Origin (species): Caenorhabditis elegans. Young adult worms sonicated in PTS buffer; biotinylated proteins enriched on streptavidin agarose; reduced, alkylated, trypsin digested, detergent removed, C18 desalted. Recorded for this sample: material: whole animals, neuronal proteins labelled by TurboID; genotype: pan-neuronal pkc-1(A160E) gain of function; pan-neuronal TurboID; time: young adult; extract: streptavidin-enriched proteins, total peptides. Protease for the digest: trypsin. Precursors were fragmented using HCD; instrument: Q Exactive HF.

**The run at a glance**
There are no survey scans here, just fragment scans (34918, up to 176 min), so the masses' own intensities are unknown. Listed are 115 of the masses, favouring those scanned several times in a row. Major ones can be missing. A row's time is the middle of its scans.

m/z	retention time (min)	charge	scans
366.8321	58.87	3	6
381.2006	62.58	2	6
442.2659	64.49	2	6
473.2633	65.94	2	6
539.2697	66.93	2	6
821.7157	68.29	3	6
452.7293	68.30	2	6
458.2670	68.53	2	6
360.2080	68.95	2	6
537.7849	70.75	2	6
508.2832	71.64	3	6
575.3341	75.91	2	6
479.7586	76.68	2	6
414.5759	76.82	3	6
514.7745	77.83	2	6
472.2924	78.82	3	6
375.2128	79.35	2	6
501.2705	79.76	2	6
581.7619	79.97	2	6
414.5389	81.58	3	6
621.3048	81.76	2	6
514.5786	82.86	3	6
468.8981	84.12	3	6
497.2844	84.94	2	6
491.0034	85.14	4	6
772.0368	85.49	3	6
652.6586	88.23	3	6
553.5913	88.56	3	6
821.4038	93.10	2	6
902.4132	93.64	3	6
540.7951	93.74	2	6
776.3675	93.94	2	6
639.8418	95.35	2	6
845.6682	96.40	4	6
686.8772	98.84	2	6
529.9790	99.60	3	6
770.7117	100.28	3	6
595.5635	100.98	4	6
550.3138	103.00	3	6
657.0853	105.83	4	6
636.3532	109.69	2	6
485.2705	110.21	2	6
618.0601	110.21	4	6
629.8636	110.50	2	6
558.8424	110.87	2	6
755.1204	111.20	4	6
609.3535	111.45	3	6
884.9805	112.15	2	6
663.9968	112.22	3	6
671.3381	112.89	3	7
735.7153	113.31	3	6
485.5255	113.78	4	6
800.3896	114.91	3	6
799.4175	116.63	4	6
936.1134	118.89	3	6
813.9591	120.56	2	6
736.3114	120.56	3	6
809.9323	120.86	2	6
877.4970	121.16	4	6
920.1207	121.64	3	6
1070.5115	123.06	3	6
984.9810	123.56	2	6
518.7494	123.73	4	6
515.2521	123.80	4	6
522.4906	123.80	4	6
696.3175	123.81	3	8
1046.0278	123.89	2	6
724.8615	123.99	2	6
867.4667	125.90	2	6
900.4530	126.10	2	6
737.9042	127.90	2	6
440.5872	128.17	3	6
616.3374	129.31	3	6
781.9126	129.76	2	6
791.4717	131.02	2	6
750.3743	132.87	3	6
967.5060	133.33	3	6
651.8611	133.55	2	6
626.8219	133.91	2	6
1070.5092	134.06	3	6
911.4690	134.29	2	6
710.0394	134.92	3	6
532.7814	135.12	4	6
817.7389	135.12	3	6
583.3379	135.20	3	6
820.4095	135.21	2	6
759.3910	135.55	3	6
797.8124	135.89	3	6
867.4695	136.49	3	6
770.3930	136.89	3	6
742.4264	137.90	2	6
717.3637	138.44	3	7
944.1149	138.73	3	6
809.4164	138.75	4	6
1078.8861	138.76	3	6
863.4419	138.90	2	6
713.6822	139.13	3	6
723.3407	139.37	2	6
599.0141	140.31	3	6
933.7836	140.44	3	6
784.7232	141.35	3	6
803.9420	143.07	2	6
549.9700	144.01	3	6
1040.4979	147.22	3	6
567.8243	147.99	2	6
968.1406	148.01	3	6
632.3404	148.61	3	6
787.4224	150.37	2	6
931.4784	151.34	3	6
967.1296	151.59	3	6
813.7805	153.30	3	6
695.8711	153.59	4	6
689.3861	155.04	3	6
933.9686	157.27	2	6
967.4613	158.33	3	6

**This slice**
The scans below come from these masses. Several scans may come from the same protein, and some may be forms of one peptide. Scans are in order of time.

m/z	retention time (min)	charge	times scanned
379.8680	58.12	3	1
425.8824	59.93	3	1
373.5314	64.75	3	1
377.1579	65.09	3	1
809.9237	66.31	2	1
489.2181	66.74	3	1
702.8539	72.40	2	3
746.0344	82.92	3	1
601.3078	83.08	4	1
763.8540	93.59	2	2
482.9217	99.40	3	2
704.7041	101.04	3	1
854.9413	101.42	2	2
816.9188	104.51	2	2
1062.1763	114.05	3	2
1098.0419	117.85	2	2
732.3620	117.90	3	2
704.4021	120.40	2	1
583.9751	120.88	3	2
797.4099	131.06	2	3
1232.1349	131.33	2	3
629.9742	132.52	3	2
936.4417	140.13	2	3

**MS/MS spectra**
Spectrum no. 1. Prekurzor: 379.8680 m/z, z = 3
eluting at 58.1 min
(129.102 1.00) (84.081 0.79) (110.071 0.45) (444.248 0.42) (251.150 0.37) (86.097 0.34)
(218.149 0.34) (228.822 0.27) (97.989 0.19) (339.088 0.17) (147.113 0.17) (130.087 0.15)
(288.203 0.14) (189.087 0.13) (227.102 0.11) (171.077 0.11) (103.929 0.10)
Identified fragments: y1-18 129.102 | Imm-K-17 84.081 | Imm-H 110.071 | y4 444.248 | b2 251.150 | Imm-L/I 86.097 | y2 218.149 | y1 147.113 | y1-17 130.087 | internal PE 227.102
Proposed peptide: LHETNVPEAK
Estimated confidence: highly likely
From: Phospholipid/glycerol acyltransferase domain-containing protein (acl-5, Q21812)

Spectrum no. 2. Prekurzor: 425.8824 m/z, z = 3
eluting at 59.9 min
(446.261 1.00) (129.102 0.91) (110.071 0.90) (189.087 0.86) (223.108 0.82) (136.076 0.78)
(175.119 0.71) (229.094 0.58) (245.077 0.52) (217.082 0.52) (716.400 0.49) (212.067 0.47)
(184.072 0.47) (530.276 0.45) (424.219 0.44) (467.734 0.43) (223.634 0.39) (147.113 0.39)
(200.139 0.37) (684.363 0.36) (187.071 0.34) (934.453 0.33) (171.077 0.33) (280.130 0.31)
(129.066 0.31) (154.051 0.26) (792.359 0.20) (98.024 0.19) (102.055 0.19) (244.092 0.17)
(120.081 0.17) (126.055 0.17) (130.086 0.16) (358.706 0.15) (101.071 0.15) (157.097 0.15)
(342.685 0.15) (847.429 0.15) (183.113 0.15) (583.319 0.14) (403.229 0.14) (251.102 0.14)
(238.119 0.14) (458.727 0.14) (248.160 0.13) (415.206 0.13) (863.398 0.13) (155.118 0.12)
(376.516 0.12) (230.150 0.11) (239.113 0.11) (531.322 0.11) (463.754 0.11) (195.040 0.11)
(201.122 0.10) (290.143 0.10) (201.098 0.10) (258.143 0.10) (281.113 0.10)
Identified fragments: y4 446.261 | y1-18 129.102 | Imm-H 110.071 | Imm-Y 136.076 | b2 229.094 | b2-17 212.067 | y7(2+) 424.219 | y8(2+) 467.734 | y4(2+) 223.634 | y1 147.113 | y6 684.363 | y8 934.453 | y1-17 130.086 | y6(2+) 342.685 | y7 847.429 | y5 583.319 | y8-18(2+) 458.727 | y2 248.160 | y2-18 230.150 | a2 201.098
Proposed peptide: NNISYTHPTTK
Estimated confidence: almost certain
From: Bifunctional glyoxylate cycle protein (icl-1, Q10663)

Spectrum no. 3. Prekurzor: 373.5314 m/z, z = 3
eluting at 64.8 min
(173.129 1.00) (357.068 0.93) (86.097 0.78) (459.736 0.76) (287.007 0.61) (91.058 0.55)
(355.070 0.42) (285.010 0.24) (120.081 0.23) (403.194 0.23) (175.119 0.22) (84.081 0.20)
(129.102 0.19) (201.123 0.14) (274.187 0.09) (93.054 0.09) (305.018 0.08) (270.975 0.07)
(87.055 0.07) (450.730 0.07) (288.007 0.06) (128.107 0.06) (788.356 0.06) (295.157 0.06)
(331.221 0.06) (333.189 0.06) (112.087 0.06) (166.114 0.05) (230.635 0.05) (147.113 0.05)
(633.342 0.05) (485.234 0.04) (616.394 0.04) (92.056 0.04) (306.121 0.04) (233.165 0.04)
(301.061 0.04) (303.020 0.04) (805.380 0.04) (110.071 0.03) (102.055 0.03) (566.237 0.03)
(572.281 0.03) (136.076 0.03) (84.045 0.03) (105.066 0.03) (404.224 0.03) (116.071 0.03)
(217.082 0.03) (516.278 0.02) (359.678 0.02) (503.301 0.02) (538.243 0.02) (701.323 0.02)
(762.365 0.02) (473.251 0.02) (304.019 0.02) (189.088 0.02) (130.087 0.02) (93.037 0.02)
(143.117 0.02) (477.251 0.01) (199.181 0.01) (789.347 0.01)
Identified fragments: a2 173.129 | Imm-L/I 86.097 | y7(2+) 459.736 | y6(2+) 403.194 | y1 175.119 | b2 201.123 | y7-18(2+) 450.730 | y4(2+) 295.157 | y2 331.221 | Imm-R-17 112.087 | y2(2+) 166.114 | y3(2+) 230.635 | y6 805.380 | Imm-E 102.055 | y4-17 572.281 | Imm-E-18 84.045 | internal SE 217.082 | y8(2+) 516.278 | y5(2+) 359.678 | y5-17 701.323 | internal SE-28 189.088
Proposed peptide: SIISEEERR
Estimated confidence: almost certain
From: Nucleolin homolog 1 (nucl-1, O45181)

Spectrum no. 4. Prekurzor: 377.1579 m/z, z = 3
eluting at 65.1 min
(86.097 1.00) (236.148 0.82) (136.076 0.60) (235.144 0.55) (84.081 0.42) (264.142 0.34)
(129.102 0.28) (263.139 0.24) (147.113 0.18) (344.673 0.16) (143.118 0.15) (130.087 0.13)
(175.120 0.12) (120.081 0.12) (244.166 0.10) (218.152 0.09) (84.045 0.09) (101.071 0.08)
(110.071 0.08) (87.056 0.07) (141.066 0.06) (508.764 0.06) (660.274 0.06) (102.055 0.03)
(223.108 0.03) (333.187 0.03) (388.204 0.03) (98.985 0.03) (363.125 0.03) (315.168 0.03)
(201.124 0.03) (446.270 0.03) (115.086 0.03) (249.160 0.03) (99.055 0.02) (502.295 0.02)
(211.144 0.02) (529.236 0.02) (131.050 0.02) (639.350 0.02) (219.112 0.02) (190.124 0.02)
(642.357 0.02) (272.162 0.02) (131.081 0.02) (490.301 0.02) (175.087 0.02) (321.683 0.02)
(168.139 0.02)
Identified fragments: nothing assigned
Proposed peptide: unidentified

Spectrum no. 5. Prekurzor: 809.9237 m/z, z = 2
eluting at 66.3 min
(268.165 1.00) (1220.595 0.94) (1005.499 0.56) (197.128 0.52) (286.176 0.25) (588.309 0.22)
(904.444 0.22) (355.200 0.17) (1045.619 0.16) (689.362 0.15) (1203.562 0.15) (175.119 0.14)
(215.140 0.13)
Identified fragments: b3-18 268.165 | y11 1220.595 | y9 1005.499 | b2-18 197.128 | b3 286.176 | y5 588.309 | y8 904.444 | y6 689.362 | y11-17 1203.562 | y1 175.119 | b2 215.140
Proposed peptide: ITAISQTTNTPTNTR
Estimated confidence: almost certain
From: WD_REPEATS_REGION domain-containing protein (rbc-2, Q9BL05)

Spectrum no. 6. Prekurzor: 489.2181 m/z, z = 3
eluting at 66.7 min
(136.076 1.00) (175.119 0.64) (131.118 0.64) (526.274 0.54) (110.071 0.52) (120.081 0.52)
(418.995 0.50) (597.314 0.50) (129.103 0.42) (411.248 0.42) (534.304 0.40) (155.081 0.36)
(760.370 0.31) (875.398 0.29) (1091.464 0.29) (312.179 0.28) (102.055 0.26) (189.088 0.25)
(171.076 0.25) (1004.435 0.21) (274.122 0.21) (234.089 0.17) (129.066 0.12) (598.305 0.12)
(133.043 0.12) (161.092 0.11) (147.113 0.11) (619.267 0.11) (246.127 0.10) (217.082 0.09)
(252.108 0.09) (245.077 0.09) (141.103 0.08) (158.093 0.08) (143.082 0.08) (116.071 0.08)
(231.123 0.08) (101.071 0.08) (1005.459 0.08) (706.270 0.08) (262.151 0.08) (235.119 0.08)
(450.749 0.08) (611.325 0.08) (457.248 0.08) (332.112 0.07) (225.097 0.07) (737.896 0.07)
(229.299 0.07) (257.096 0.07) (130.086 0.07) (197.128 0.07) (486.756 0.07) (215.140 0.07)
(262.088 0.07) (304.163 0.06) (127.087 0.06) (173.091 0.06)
Identified fragments: Imm-Y 136.076 | y1 175.119 | y4 526.274 | Imm-H 110.071 | y5 597.314 | y3 411.248 | y6 760.370 | y7 875.398 | y9 1091.464 | y2 312.179 | Imm-E 102.055 | internal TS 189.088 | internal TS-18 171.076 | y8 1004.435 | b2 274.122 | internal C[+57.0215]T-28 234.089 | Imm-C(cam) 133.043 | internal TS-28 161.092 | a2 246.127 | internal SE 217.082 | internal ED 245.077 | y1-17 158.093 | b6 706.270 | internal C[+57.0215]T 262.088
Proposed peptide: LC[+57.0215]TSEDYADVHR
Estimated confidence: almost certain
From: Mitochondrial import receptor subunit tomm-70 (tomm-70, Q02335)

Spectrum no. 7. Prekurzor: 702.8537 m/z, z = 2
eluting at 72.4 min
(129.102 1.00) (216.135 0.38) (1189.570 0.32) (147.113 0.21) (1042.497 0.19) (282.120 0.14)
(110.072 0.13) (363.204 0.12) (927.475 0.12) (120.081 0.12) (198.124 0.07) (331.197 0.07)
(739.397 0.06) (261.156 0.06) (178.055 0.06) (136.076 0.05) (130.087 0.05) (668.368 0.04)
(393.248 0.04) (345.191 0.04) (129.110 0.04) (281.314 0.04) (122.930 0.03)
Identified fragments: y1-18 129.102 | b2 216.135 | y11 1189.570 | y1 147.113 | y10 1042.497 | b3 363.204 | y9 927.475 | Imm-F 120.081 | b2-18 198.124 | y7 739.397 | y1-17 130.087 | y6 668.368 | y3 393.248 | b3-18 345.191
Proposed peptide: SKFDSTASSTFVK
Estimated confidence: almost certain
From: Aspartic protease 6 (asp-6, O01530)

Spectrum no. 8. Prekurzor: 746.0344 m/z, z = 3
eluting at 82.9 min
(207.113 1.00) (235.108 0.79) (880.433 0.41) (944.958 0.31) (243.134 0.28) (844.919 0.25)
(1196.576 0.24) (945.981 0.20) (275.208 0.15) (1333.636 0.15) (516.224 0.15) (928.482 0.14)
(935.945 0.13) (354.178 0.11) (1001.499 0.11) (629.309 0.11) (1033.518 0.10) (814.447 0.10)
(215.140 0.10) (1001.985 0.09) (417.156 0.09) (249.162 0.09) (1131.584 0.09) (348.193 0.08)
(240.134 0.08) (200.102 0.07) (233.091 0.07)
Identified fragments: a2 207.113 | b2 235.108 | y17(2+) 880.433 | y18(2+) 944.958 | internal IE 243.134 | y16(2+) 844.919 | y10 1196.576 | y2 275.208 | y11 1333.636 | y18-18(2+) 935.945 | y19(2+) 1001.499 | y9 1033.518 | internal IE-28 215.140 | b3 348.193 | internal AGA 200.102
Proposed peptide: AYIEAGAAGVHYEDQLGSEKK
Estimated confidence: highly likely
From: Bifunctional glyoxylate cycle protein (icl-1, Q10663)

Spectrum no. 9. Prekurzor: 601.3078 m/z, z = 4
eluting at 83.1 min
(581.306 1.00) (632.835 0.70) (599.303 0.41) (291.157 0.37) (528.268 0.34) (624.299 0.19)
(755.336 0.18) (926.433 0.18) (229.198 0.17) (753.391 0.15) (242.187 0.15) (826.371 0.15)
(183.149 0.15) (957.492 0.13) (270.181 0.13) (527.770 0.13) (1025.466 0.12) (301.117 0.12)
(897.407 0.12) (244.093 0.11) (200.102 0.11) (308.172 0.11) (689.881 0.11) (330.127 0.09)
Identified fragments: y11(2+) 632.835 | b7 624.299 | b8 755.336 | y8 926.433 | internal IK 242.187 | b9 826.371 | y9(2+) 527.770 | b11 1025.466 | internal AND 301.117 | b10 897.407 | internal DQ 244.093 | internal AQ 200.102 | b3 308.172
Proposed peptide: GIHAMGGMAAQIPIKHDQVANDK
Estimated confidence: highly likely
From: Bifunctional glyoxylate cycle protein (icl-1, Q10663)

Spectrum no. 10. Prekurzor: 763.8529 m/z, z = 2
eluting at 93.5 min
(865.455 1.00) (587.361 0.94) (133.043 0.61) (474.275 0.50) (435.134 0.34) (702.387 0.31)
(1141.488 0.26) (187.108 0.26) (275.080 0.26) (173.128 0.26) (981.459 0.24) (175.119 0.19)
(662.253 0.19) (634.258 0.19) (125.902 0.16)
Identified fragments: y7 865.455 | y5 587.361 | Imm-C(cam) 133.043 | y4 474.275 | b3 435.134 | y6 702.387 | internal C[+57.0215]N 275.080 | y1 175.119 | b5 662.253
Proposed peptide: [-17.0265]-QYC[+57.0215]NIYDIGNKR
Estimated confidence: almost certain
From: Aspartic protease 6 (asp-6, O01530)

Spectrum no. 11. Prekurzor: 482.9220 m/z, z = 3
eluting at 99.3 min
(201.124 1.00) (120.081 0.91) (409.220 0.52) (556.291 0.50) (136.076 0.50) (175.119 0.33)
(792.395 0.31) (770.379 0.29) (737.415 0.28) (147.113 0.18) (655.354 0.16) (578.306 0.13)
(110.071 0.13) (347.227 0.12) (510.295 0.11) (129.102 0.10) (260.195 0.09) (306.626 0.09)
Identified fragments: Imm-F 120.081 | y3 409.220 | y4 556.291 | Imm-Y 136.076 | y1 175.119 | b7 792.395 | y6 770.379 | y5 655.354 | b5 578.306 | Imm-H 110.071
Proposed peptide: VNNHLVDVFYAR
Estimated confidence: almost certain
From: Nucleolin homolog 1 (nucl-1, O45181)

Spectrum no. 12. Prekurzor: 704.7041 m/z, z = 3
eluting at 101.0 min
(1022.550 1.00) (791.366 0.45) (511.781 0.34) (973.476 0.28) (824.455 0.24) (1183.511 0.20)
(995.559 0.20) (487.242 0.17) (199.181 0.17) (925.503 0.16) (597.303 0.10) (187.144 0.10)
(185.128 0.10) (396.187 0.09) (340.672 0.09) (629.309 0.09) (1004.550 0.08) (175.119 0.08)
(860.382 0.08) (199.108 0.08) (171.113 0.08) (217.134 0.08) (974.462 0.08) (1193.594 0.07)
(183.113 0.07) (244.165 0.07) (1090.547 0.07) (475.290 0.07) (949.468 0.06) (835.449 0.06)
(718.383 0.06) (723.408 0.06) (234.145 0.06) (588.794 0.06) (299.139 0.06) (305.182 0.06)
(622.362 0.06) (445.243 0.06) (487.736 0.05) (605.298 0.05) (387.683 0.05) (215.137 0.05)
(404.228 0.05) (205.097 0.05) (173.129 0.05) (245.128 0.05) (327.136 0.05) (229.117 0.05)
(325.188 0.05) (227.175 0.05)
Identified fragments: y10 1022.550 | b8 791.366 | y10(2+) 511.781 | b10-18 973.476 | y8 824.455 | b10-18(2+) 487.242 | y9 925.503 | internal IA 185.128 | b8(2+) 396.187 | y10-18 1004.550 | internal PT 199.108 | internal GI 171.113 | b10-17 974.462 | b11 1090.547 | y5 475.290 | y7 723.408 | y2 234.145 | y3 305.182 | y6 622.362 | b10-17(2+) 487.736 | b4 404.228 | b2 205.097
Proposed peptide: FGAKGDSQLSVPTTTFGIASK
Estimated confidence: almost certain
From: Aspartic protease 6 (asp-6, O01530)

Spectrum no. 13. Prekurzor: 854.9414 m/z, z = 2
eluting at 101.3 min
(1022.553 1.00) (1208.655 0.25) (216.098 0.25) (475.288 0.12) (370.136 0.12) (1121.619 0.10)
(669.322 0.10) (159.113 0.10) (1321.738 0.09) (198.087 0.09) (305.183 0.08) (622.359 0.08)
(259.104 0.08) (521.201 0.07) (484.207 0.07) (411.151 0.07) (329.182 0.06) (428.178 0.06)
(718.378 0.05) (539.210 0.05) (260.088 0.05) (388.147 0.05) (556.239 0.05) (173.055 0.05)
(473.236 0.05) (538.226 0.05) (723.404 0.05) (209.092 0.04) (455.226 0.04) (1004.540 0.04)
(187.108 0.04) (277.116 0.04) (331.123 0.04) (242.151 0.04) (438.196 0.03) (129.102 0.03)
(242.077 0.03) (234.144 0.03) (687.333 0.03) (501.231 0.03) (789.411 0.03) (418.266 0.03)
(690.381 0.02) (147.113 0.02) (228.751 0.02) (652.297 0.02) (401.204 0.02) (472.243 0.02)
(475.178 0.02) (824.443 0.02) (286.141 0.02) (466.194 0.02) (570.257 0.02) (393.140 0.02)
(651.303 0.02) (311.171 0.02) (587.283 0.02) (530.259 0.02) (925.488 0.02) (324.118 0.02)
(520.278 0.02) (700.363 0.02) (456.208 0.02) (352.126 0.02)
Compared with scan 12, the neutral mass is about 403.22 Da lighter. Recurring here: scan 12's y2, y3, y5, y6, y7, y8 and y10. Shifted by that mass: scan 12's b8 to 388.147 (b4 here), b11 to 687.333 (b7 here).
Identified fragments: y10 1022.553 | y12 1208.655 | internal SQ 216.098 | y5 475.288 | b4-18 370.136 | y11 1121.619 | b7-18 669.322 | internal SV-28 159.113 | y13 1321.738 | internal SQ-18 198.087 | y3 305.183 | y6 622.359 | b5-17 484.207 | internal SQL 329.182 | b3 260.088 | b4 388.147 | b2 173.055 | a5 473.236 | y7 723.404 | y10-18 1004.540 | internal SV 187.108 | internal DSQ 331.123 | internal QL 242.151 | y1-18 129.102 | b3-18 242.077 | y2 234.144 | b7 687.333 | b5 501.231 | y4 418.266 | y1 147.113 | internal PTTT 401.204 | y8 824.443 | b6-18 570.257 | internal SQL-18 311.171
Proposed peptide: GDSQLSVPTTTFGIASK
Estimated confidence: almost certain
From: Aspartic protease 6 (asp-6, O01530)

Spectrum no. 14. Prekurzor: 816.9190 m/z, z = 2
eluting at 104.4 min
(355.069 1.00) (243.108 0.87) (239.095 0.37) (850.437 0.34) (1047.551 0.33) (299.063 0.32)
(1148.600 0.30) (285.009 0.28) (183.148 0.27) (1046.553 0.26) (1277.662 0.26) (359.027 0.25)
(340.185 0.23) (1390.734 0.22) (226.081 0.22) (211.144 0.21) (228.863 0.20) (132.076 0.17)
Identified fragments: b2 243.108 | y7 850.437 | y10 1148.600 | y11 1277.662 | y12 1390.734 | b2-17 226.081
Proposed peptide: NQLEGQINLYDAVR
Estimated confidence: highly likely
From: Bifunctional glyoxylate cycle protein (icl-1, Q10663)

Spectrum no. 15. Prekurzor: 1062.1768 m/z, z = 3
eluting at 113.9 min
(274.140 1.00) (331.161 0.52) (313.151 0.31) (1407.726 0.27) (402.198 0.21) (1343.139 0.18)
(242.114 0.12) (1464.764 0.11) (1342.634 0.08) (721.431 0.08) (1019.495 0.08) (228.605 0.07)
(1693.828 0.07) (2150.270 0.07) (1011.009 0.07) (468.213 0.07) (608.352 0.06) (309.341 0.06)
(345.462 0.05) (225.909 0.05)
Identified fragments: y3 274.140 | y4 331.161 | y4-18 313.151 | b13 1407.726 | y5 402.198 | b27(2+) M+1 1343.139 | internal PSG 242.114 | b14 1464.764 | b27(2+) 1342.634 | b7 721.431 | b6 608.352
Proposed peptide: LPSGRPLPTLEMDGPMGTGEVSTTSGDVAGPSA
Estimated confidence: highly likely
From: Glycogen synthase kinase-3 (gsk-3, Q9U2Q9)

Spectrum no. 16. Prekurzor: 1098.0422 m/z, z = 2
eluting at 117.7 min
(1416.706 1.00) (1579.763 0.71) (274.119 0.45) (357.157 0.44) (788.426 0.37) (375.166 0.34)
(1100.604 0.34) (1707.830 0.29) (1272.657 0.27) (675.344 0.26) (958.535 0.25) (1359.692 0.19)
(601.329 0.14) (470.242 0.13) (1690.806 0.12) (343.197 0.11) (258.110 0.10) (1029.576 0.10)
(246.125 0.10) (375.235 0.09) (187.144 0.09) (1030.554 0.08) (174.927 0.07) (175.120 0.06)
Identified fragments: y15 1416.706 | y16 1579.763 | b2 274.119 | b3-18 357.157 | y7 788.426 | b3 375.166 | y11 1100.604 | y17 1707.830 | y13 1272.657 | y6 675.344 | y9 958.535 | y14 1359.692 | b4-18 470.242 | y17-17 1690.806 | internal TIQ 343.197 | internal DAA 258.110 | y10 1029.576 | a2 246.125 | y3 375.235 | y1 175.120
Proposed peptide: SWTIQYGSGDAAGILGQDTVR
Estimated confidence: almost certain
From: Aspartic protease 6 (asp-6, O01530)

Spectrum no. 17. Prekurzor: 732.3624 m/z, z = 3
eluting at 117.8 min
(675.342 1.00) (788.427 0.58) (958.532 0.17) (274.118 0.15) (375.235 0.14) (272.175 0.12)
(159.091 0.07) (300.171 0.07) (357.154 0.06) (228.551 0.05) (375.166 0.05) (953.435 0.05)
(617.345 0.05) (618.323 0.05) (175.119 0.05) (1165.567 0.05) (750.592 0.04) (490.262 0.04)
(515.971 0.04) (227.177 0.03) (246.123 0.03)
Same neutral mass as scan 16, in a different charge state and at about the same time. Shared peaks include scan 16's b2, b3, y1, y3, y6, y7 and y9.
Identified fragments: y6 675.342 | y7 788.427 | y9 958.532 | b2 274.118 | y3 375.235 | Imm-W 159.091 | b3-18 357.154 | b3 375.166 | y5 618.323 | y1 175.119 | y4 490.262 | internal IL 227.177 | a2 246.123
Proposed peptide: SWTIQYGSGDAAGILGQDTVR
Estimated confidence: highly likely
From: Aspartic protease 6 (asp-6, O01530)

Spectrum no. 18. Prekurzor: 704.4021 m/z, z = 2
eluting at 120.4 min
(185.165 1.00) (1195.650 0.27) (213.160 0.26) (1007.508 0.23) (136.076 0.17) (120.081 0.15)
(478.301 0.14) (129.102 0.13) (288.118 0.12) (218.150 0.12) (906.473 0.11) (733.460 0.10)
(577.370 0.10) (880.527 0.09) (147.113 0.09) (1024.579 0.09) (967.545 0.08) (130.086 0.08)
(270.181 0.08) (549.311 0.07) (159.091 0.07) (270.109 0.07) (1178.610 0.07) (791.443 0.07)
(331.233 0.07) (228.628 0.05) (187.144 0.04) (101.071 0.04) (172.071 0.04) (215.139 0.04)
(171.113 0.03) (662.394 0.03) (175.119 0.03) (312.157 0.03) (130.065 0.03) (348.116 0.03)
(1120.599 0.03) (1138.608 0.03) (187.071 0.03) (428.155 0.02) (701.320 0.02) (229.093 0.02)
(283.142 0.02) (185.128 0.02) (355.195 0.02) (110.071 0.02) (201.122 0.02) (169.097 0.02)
Identified fragments: a2 185.165 | y12 1195.650 | b2 213.160 | Imm-F 120.081 | y4 478.301 | y1-18 129.102 | y2 218.150 | y7 733.460 | y5 577.370 | y8 880.527 | y1 147.113 | y10 1024.579 | y1-17 130.086 | b3 270.181 | y12-17 1178.610 | y3 331.233 | internal GN 172.071 | internal IG 171.113 | internal GNG 229.093 | internal LA 185.128 | y2-17 201.122
Proposed peptide: VIGNGSFGVVFLAK
Estimated confidence: almost certain
From: Glycogen synthase kinase-3 (gsk-3, Q9U2Q9)
Probably co-isolated: ADTLTDEINFLR/2 at m/z 704.36, with y1 175.119 | b2 187.071 | b3 288.118 | y4 549.311 | y5 662.394 | y6 791.443 | y8 1007.508 | y9 1120.599

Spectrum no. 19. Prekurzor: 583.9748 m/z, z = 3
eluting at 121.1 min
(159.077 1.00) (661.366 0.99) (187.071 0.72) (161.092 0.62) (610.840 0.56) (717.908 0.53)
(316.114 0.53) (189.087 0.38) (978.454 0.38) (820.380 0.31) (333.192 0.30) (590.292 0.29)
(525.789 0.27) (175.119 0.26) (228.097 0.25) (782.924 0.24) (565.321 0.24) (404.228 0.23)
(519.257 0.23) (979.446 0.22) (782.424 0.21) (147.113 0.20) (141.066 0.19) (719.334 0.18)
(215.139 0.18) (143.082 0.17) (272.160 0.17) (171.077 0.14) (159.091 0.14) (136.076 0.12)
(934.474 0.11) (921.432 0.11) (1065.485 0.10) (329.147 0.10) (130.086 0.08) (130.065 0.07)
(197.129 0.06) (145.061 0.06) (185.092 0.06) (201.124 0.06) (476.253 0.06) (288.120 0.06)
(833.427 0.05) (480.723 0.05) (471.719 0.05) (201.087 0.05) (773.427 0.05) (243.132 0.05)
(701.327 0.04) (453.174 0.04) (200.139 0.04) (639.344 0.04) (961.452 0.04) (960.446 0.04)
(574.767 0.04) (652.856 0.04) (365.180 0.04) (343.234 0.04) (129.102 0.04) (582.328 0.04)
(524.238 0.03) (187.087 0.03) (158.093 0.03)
Identified fragments: a2 159.077 | y12(2+) 661.366 | b2 187.071 | y11(2+) 610.840 | y13(2+) 717.908 | b3 316.114 | y9(2+) 525.789 | y1 175.119 | y14(2+) M+1 782.924 | y4 565.321 | y14(2+) 782.424 | internal IT 215.139 | internal ITG 272.160 | y8-17 934.474 | internal IT-18 197.129 | internal VT 201.124 | y8(2+) 476.253 | a3 288.120 | y7-17 833.427 | internal AE 201.087 | y14-18(2+) 773.427 | internal EI 243.132 | y12-17(2+) 652.856 | y10(2+) 582.328 | y1-17 158.093
Proposed peptide: DAEITGLVTGLDSFRR
Estimated confidence: almost certain
From: Nucleolin homolog 1 (nucl-1, O45181)

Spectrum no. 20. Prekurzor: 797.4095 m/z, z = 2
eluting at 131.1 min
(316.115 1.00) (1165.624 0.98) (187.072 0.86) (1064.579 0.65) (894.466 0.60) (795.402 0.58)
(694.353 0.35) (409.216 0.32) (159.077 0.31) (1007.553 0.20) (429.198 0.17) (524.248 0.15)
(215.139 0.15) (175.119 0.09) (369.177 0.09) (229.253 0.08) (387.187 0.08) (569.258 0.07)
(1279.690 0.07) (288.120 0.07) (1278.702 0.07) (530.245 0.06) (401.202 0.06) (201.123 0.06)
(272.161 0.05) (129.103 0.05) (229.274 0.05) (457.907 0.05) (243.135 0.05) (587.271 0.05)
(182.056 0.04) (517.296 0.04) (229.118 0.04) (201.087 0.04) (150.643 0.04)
Relative to scan 19, this peptide measures about 156.10 Da lighter. Shared peaks include scan 19's b2, b3 and y1. Moved by the same mass: scan 19's y4 to 409.216 (y3 here).
Identified fragments: b3 316.115 | y11 1165.624 | b2 187.072 | y10 1064.579 | y8 894.466 | y7 795.402 | y6 694.353 | y3 409.216 | a2 159.077 | y9 1007.553 | b4 429.198 | y4 524.248 | internal IT 215.139 | y1 175.119 | internal TGLD 387.187 | b6-18 569.258 | a3 288.120 | y12 1278.702 | b5 530.245 | a4 401.202 | internal VT 201.123 | internal ITG 272.161 | internal EI 243.135 | b6 587.271 | internal LD 229.118 | internal AE 201.087
Proposed peptide: DAEITGLVTGLDSFR
Estimated confidence: almost certain
From: Nucleolin homolog 1 (nucl-1, O45181)

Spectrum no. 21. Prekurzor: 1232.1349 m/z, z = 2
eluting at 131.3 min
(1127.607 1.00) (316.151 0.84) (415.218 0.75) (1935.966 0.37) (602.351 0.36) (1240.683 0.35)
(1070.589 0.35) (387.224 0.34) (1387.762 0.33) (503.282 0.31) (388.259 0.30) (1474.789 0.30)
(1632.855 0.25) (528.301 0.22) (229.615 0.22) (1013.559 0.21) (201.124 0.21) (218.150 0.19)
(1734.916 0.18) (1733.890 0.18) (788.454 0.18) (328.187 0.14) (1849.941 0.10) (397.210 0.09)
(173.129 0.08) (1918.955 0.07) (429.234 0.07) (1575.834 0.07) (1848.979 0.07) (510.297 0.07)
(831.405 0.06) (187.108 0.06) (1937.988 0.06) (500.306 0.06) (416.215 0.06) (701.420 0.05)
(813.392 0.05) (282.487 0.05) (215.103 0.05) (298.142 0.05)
Identified fragments: y12 1127.607 | b3 316.151 | b4 415.218 | y20 1935.966 | y6 602.351 | y13 1240.683 | y11 1070.589 | a4 387.224 | y14 1387.762 | y5 503.282 | y4 388.259 | y15 1474.789 | y17 1632.855 | b5 528.301 | y10 1013.559 | b2 201.124 | y2 218.150 | y18 1733.890 | y8 788.454 | internal DVI 328.187 | b4-18 397.210 | a2 173.129 | y20-17 1918.955 | y16 1575.834 | b5-18 510.297 | b8 831.405 | internal SV 187.108 | a5 500.306 | y7 701.420 | b8-18 813.392 | internal VD 215.103 | b3-18 298.142
Proposed peptide: TVDVISDTGTSFLGGPQSVVDGLAK
Estimated confidence: almost certain
From: Aspartic protease 6 (asp-6, O01530)

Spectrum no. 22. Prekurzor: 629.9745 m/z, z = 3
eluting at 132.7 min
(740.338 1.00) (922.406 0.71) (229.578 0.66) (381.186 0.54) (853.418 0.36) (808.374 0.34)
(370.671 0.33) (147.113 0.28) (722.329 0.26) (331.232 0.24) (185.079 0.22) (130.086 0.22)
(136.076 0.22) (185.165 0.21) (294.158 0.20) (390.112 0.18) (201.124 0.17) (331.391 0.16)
Identified fragments: b7 740.338 | y8 922.406 | b4 381.186 | b8 853.418 | y7 808.374 | b7(2+) 370.671 | y1 147.113 | b7-18 722.329 | y3 331.232 | y1-17 130.086 | b3 294.158
Proposed peptide: VGHSPFDILNDC[+57.0215]MAALK
Estimated confidence: almost certain
From: Mitochondrial import receptor subunit tomm-70 (tomm-70, Q02335)

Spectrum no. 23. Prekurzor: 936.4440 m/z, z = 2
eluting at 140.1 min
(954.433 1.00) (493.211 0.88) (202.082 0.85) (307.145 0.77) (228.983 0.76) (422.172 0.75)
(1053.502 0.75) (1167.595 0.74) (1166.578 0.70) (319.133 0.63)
Identified fragments: y8 954.433 | y4 493.211 | b2 202.082 | y2 307.145 | y3 422.172 | y9 1053.502 | y10 1166.578
Proposed peptide: NSNFGWLVFNTVADC[+57.0215]K
Estimated confidence: highly likely
From: Nucleolin homolog 1 (nucl-1, O45181)

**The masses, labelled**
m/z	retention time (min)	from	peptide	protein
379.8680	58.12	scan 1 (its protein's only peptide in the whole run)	LHETNVPEAK	acl-5 (rests on one peptide)
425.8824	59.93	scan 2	NNISYTHPTTK	icl-1
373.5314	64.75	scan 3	SIISEEERR	nucl-1
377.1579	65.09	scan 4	no label	-
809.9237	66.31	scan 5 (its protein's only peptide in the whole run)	ITAISQTTNTPTNTR	rbc-2 (rests on one peptide)
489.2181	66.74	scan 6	LC[+57.0215]TSEDYADVHR	tomm-70
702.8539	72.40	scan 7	SKFDSTASSTFVK	asp-6
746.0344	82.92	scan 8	AYIEAGAAGVHYEDQLGSEKK	icl-1
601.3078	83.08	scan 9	GIHAMGGMAAQIPIKHDQVANDK	icl-1
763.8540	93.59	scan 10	[-17.0265]-QYC[+57.0215]NIYDIGNKR	asp-6
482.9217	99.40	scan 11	VNNHLVDVFYAR	nucl-1
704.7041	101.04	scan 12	FGAKGDSQLSVPTTTFGIASK	asp-6
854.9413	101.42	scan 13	GDSQLSVPTTTFGIASK	asp-6
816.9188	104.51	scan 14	NQLEGQINLYDAVR	icl-1
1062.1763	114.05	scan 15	LPSGRPLPTLEMDGPMGTGEVSTTSGDVAGPSA	gsk-3
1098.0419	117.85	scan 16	SWTIQYGSGDAAGILGQDTVR	asp-6
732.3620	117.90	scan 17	SWTIQYGSGDAAGILGQDTVR	asp-6
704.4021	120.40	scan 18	VIGNGSFGVVFLAK	gsk-3
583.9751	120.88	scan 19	DAEITGLVTGLDSFRR	nucl-1
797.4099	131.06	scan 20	DAEITGLVTGLDSFR	nucl-1
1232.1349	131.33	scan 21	TVDVISDTGTSFLGGPQSVVDGLAK	asp-6
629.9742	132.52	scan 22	VGHSPFDILNDC[+57.0215]MAALK	tomm-70
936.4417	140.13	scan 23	NSNFGWLVFNTVADC[+57.0215]K	nucl-1

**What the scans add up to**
- Scans 2, 8, 9 and 14: 4 peptides of Bifunctional glyoxylate cycle protein (icl-1, Q10663). These scans cover residues 169-189, 562-586 and 758-780 of its 968 residues.
- Scans 3, 11, 19, 20 and 23: 5 peptides of Nucleolin homolog 1 (nucl-1, O45181). These scans cover residues 538-546, 566-581, 584-599 and 701-712 of its 798 residues.
- Scans 6 and 22: 2 peptides of Mitochondrial import receptor subunit tomm-70 (tomm-70, Q02335). These scans cover residues 97-113 and 406-417 of its 569 residues.
- Scans 7, 10, 12, 13, 16, 17 and 21: 6 peptides of Aspartic protease 6 (asp-6, O01530). These scans cover residues 110-122, 126-167, 271-295 and 369-380 of its 389 residues.
- Scans 15 and 18: 2 peptides of Glycogen synthase kinase-3 (gsk-3, Q9U2Q9). These scans cover residues 41-54 and 330-362 of its 362 residues.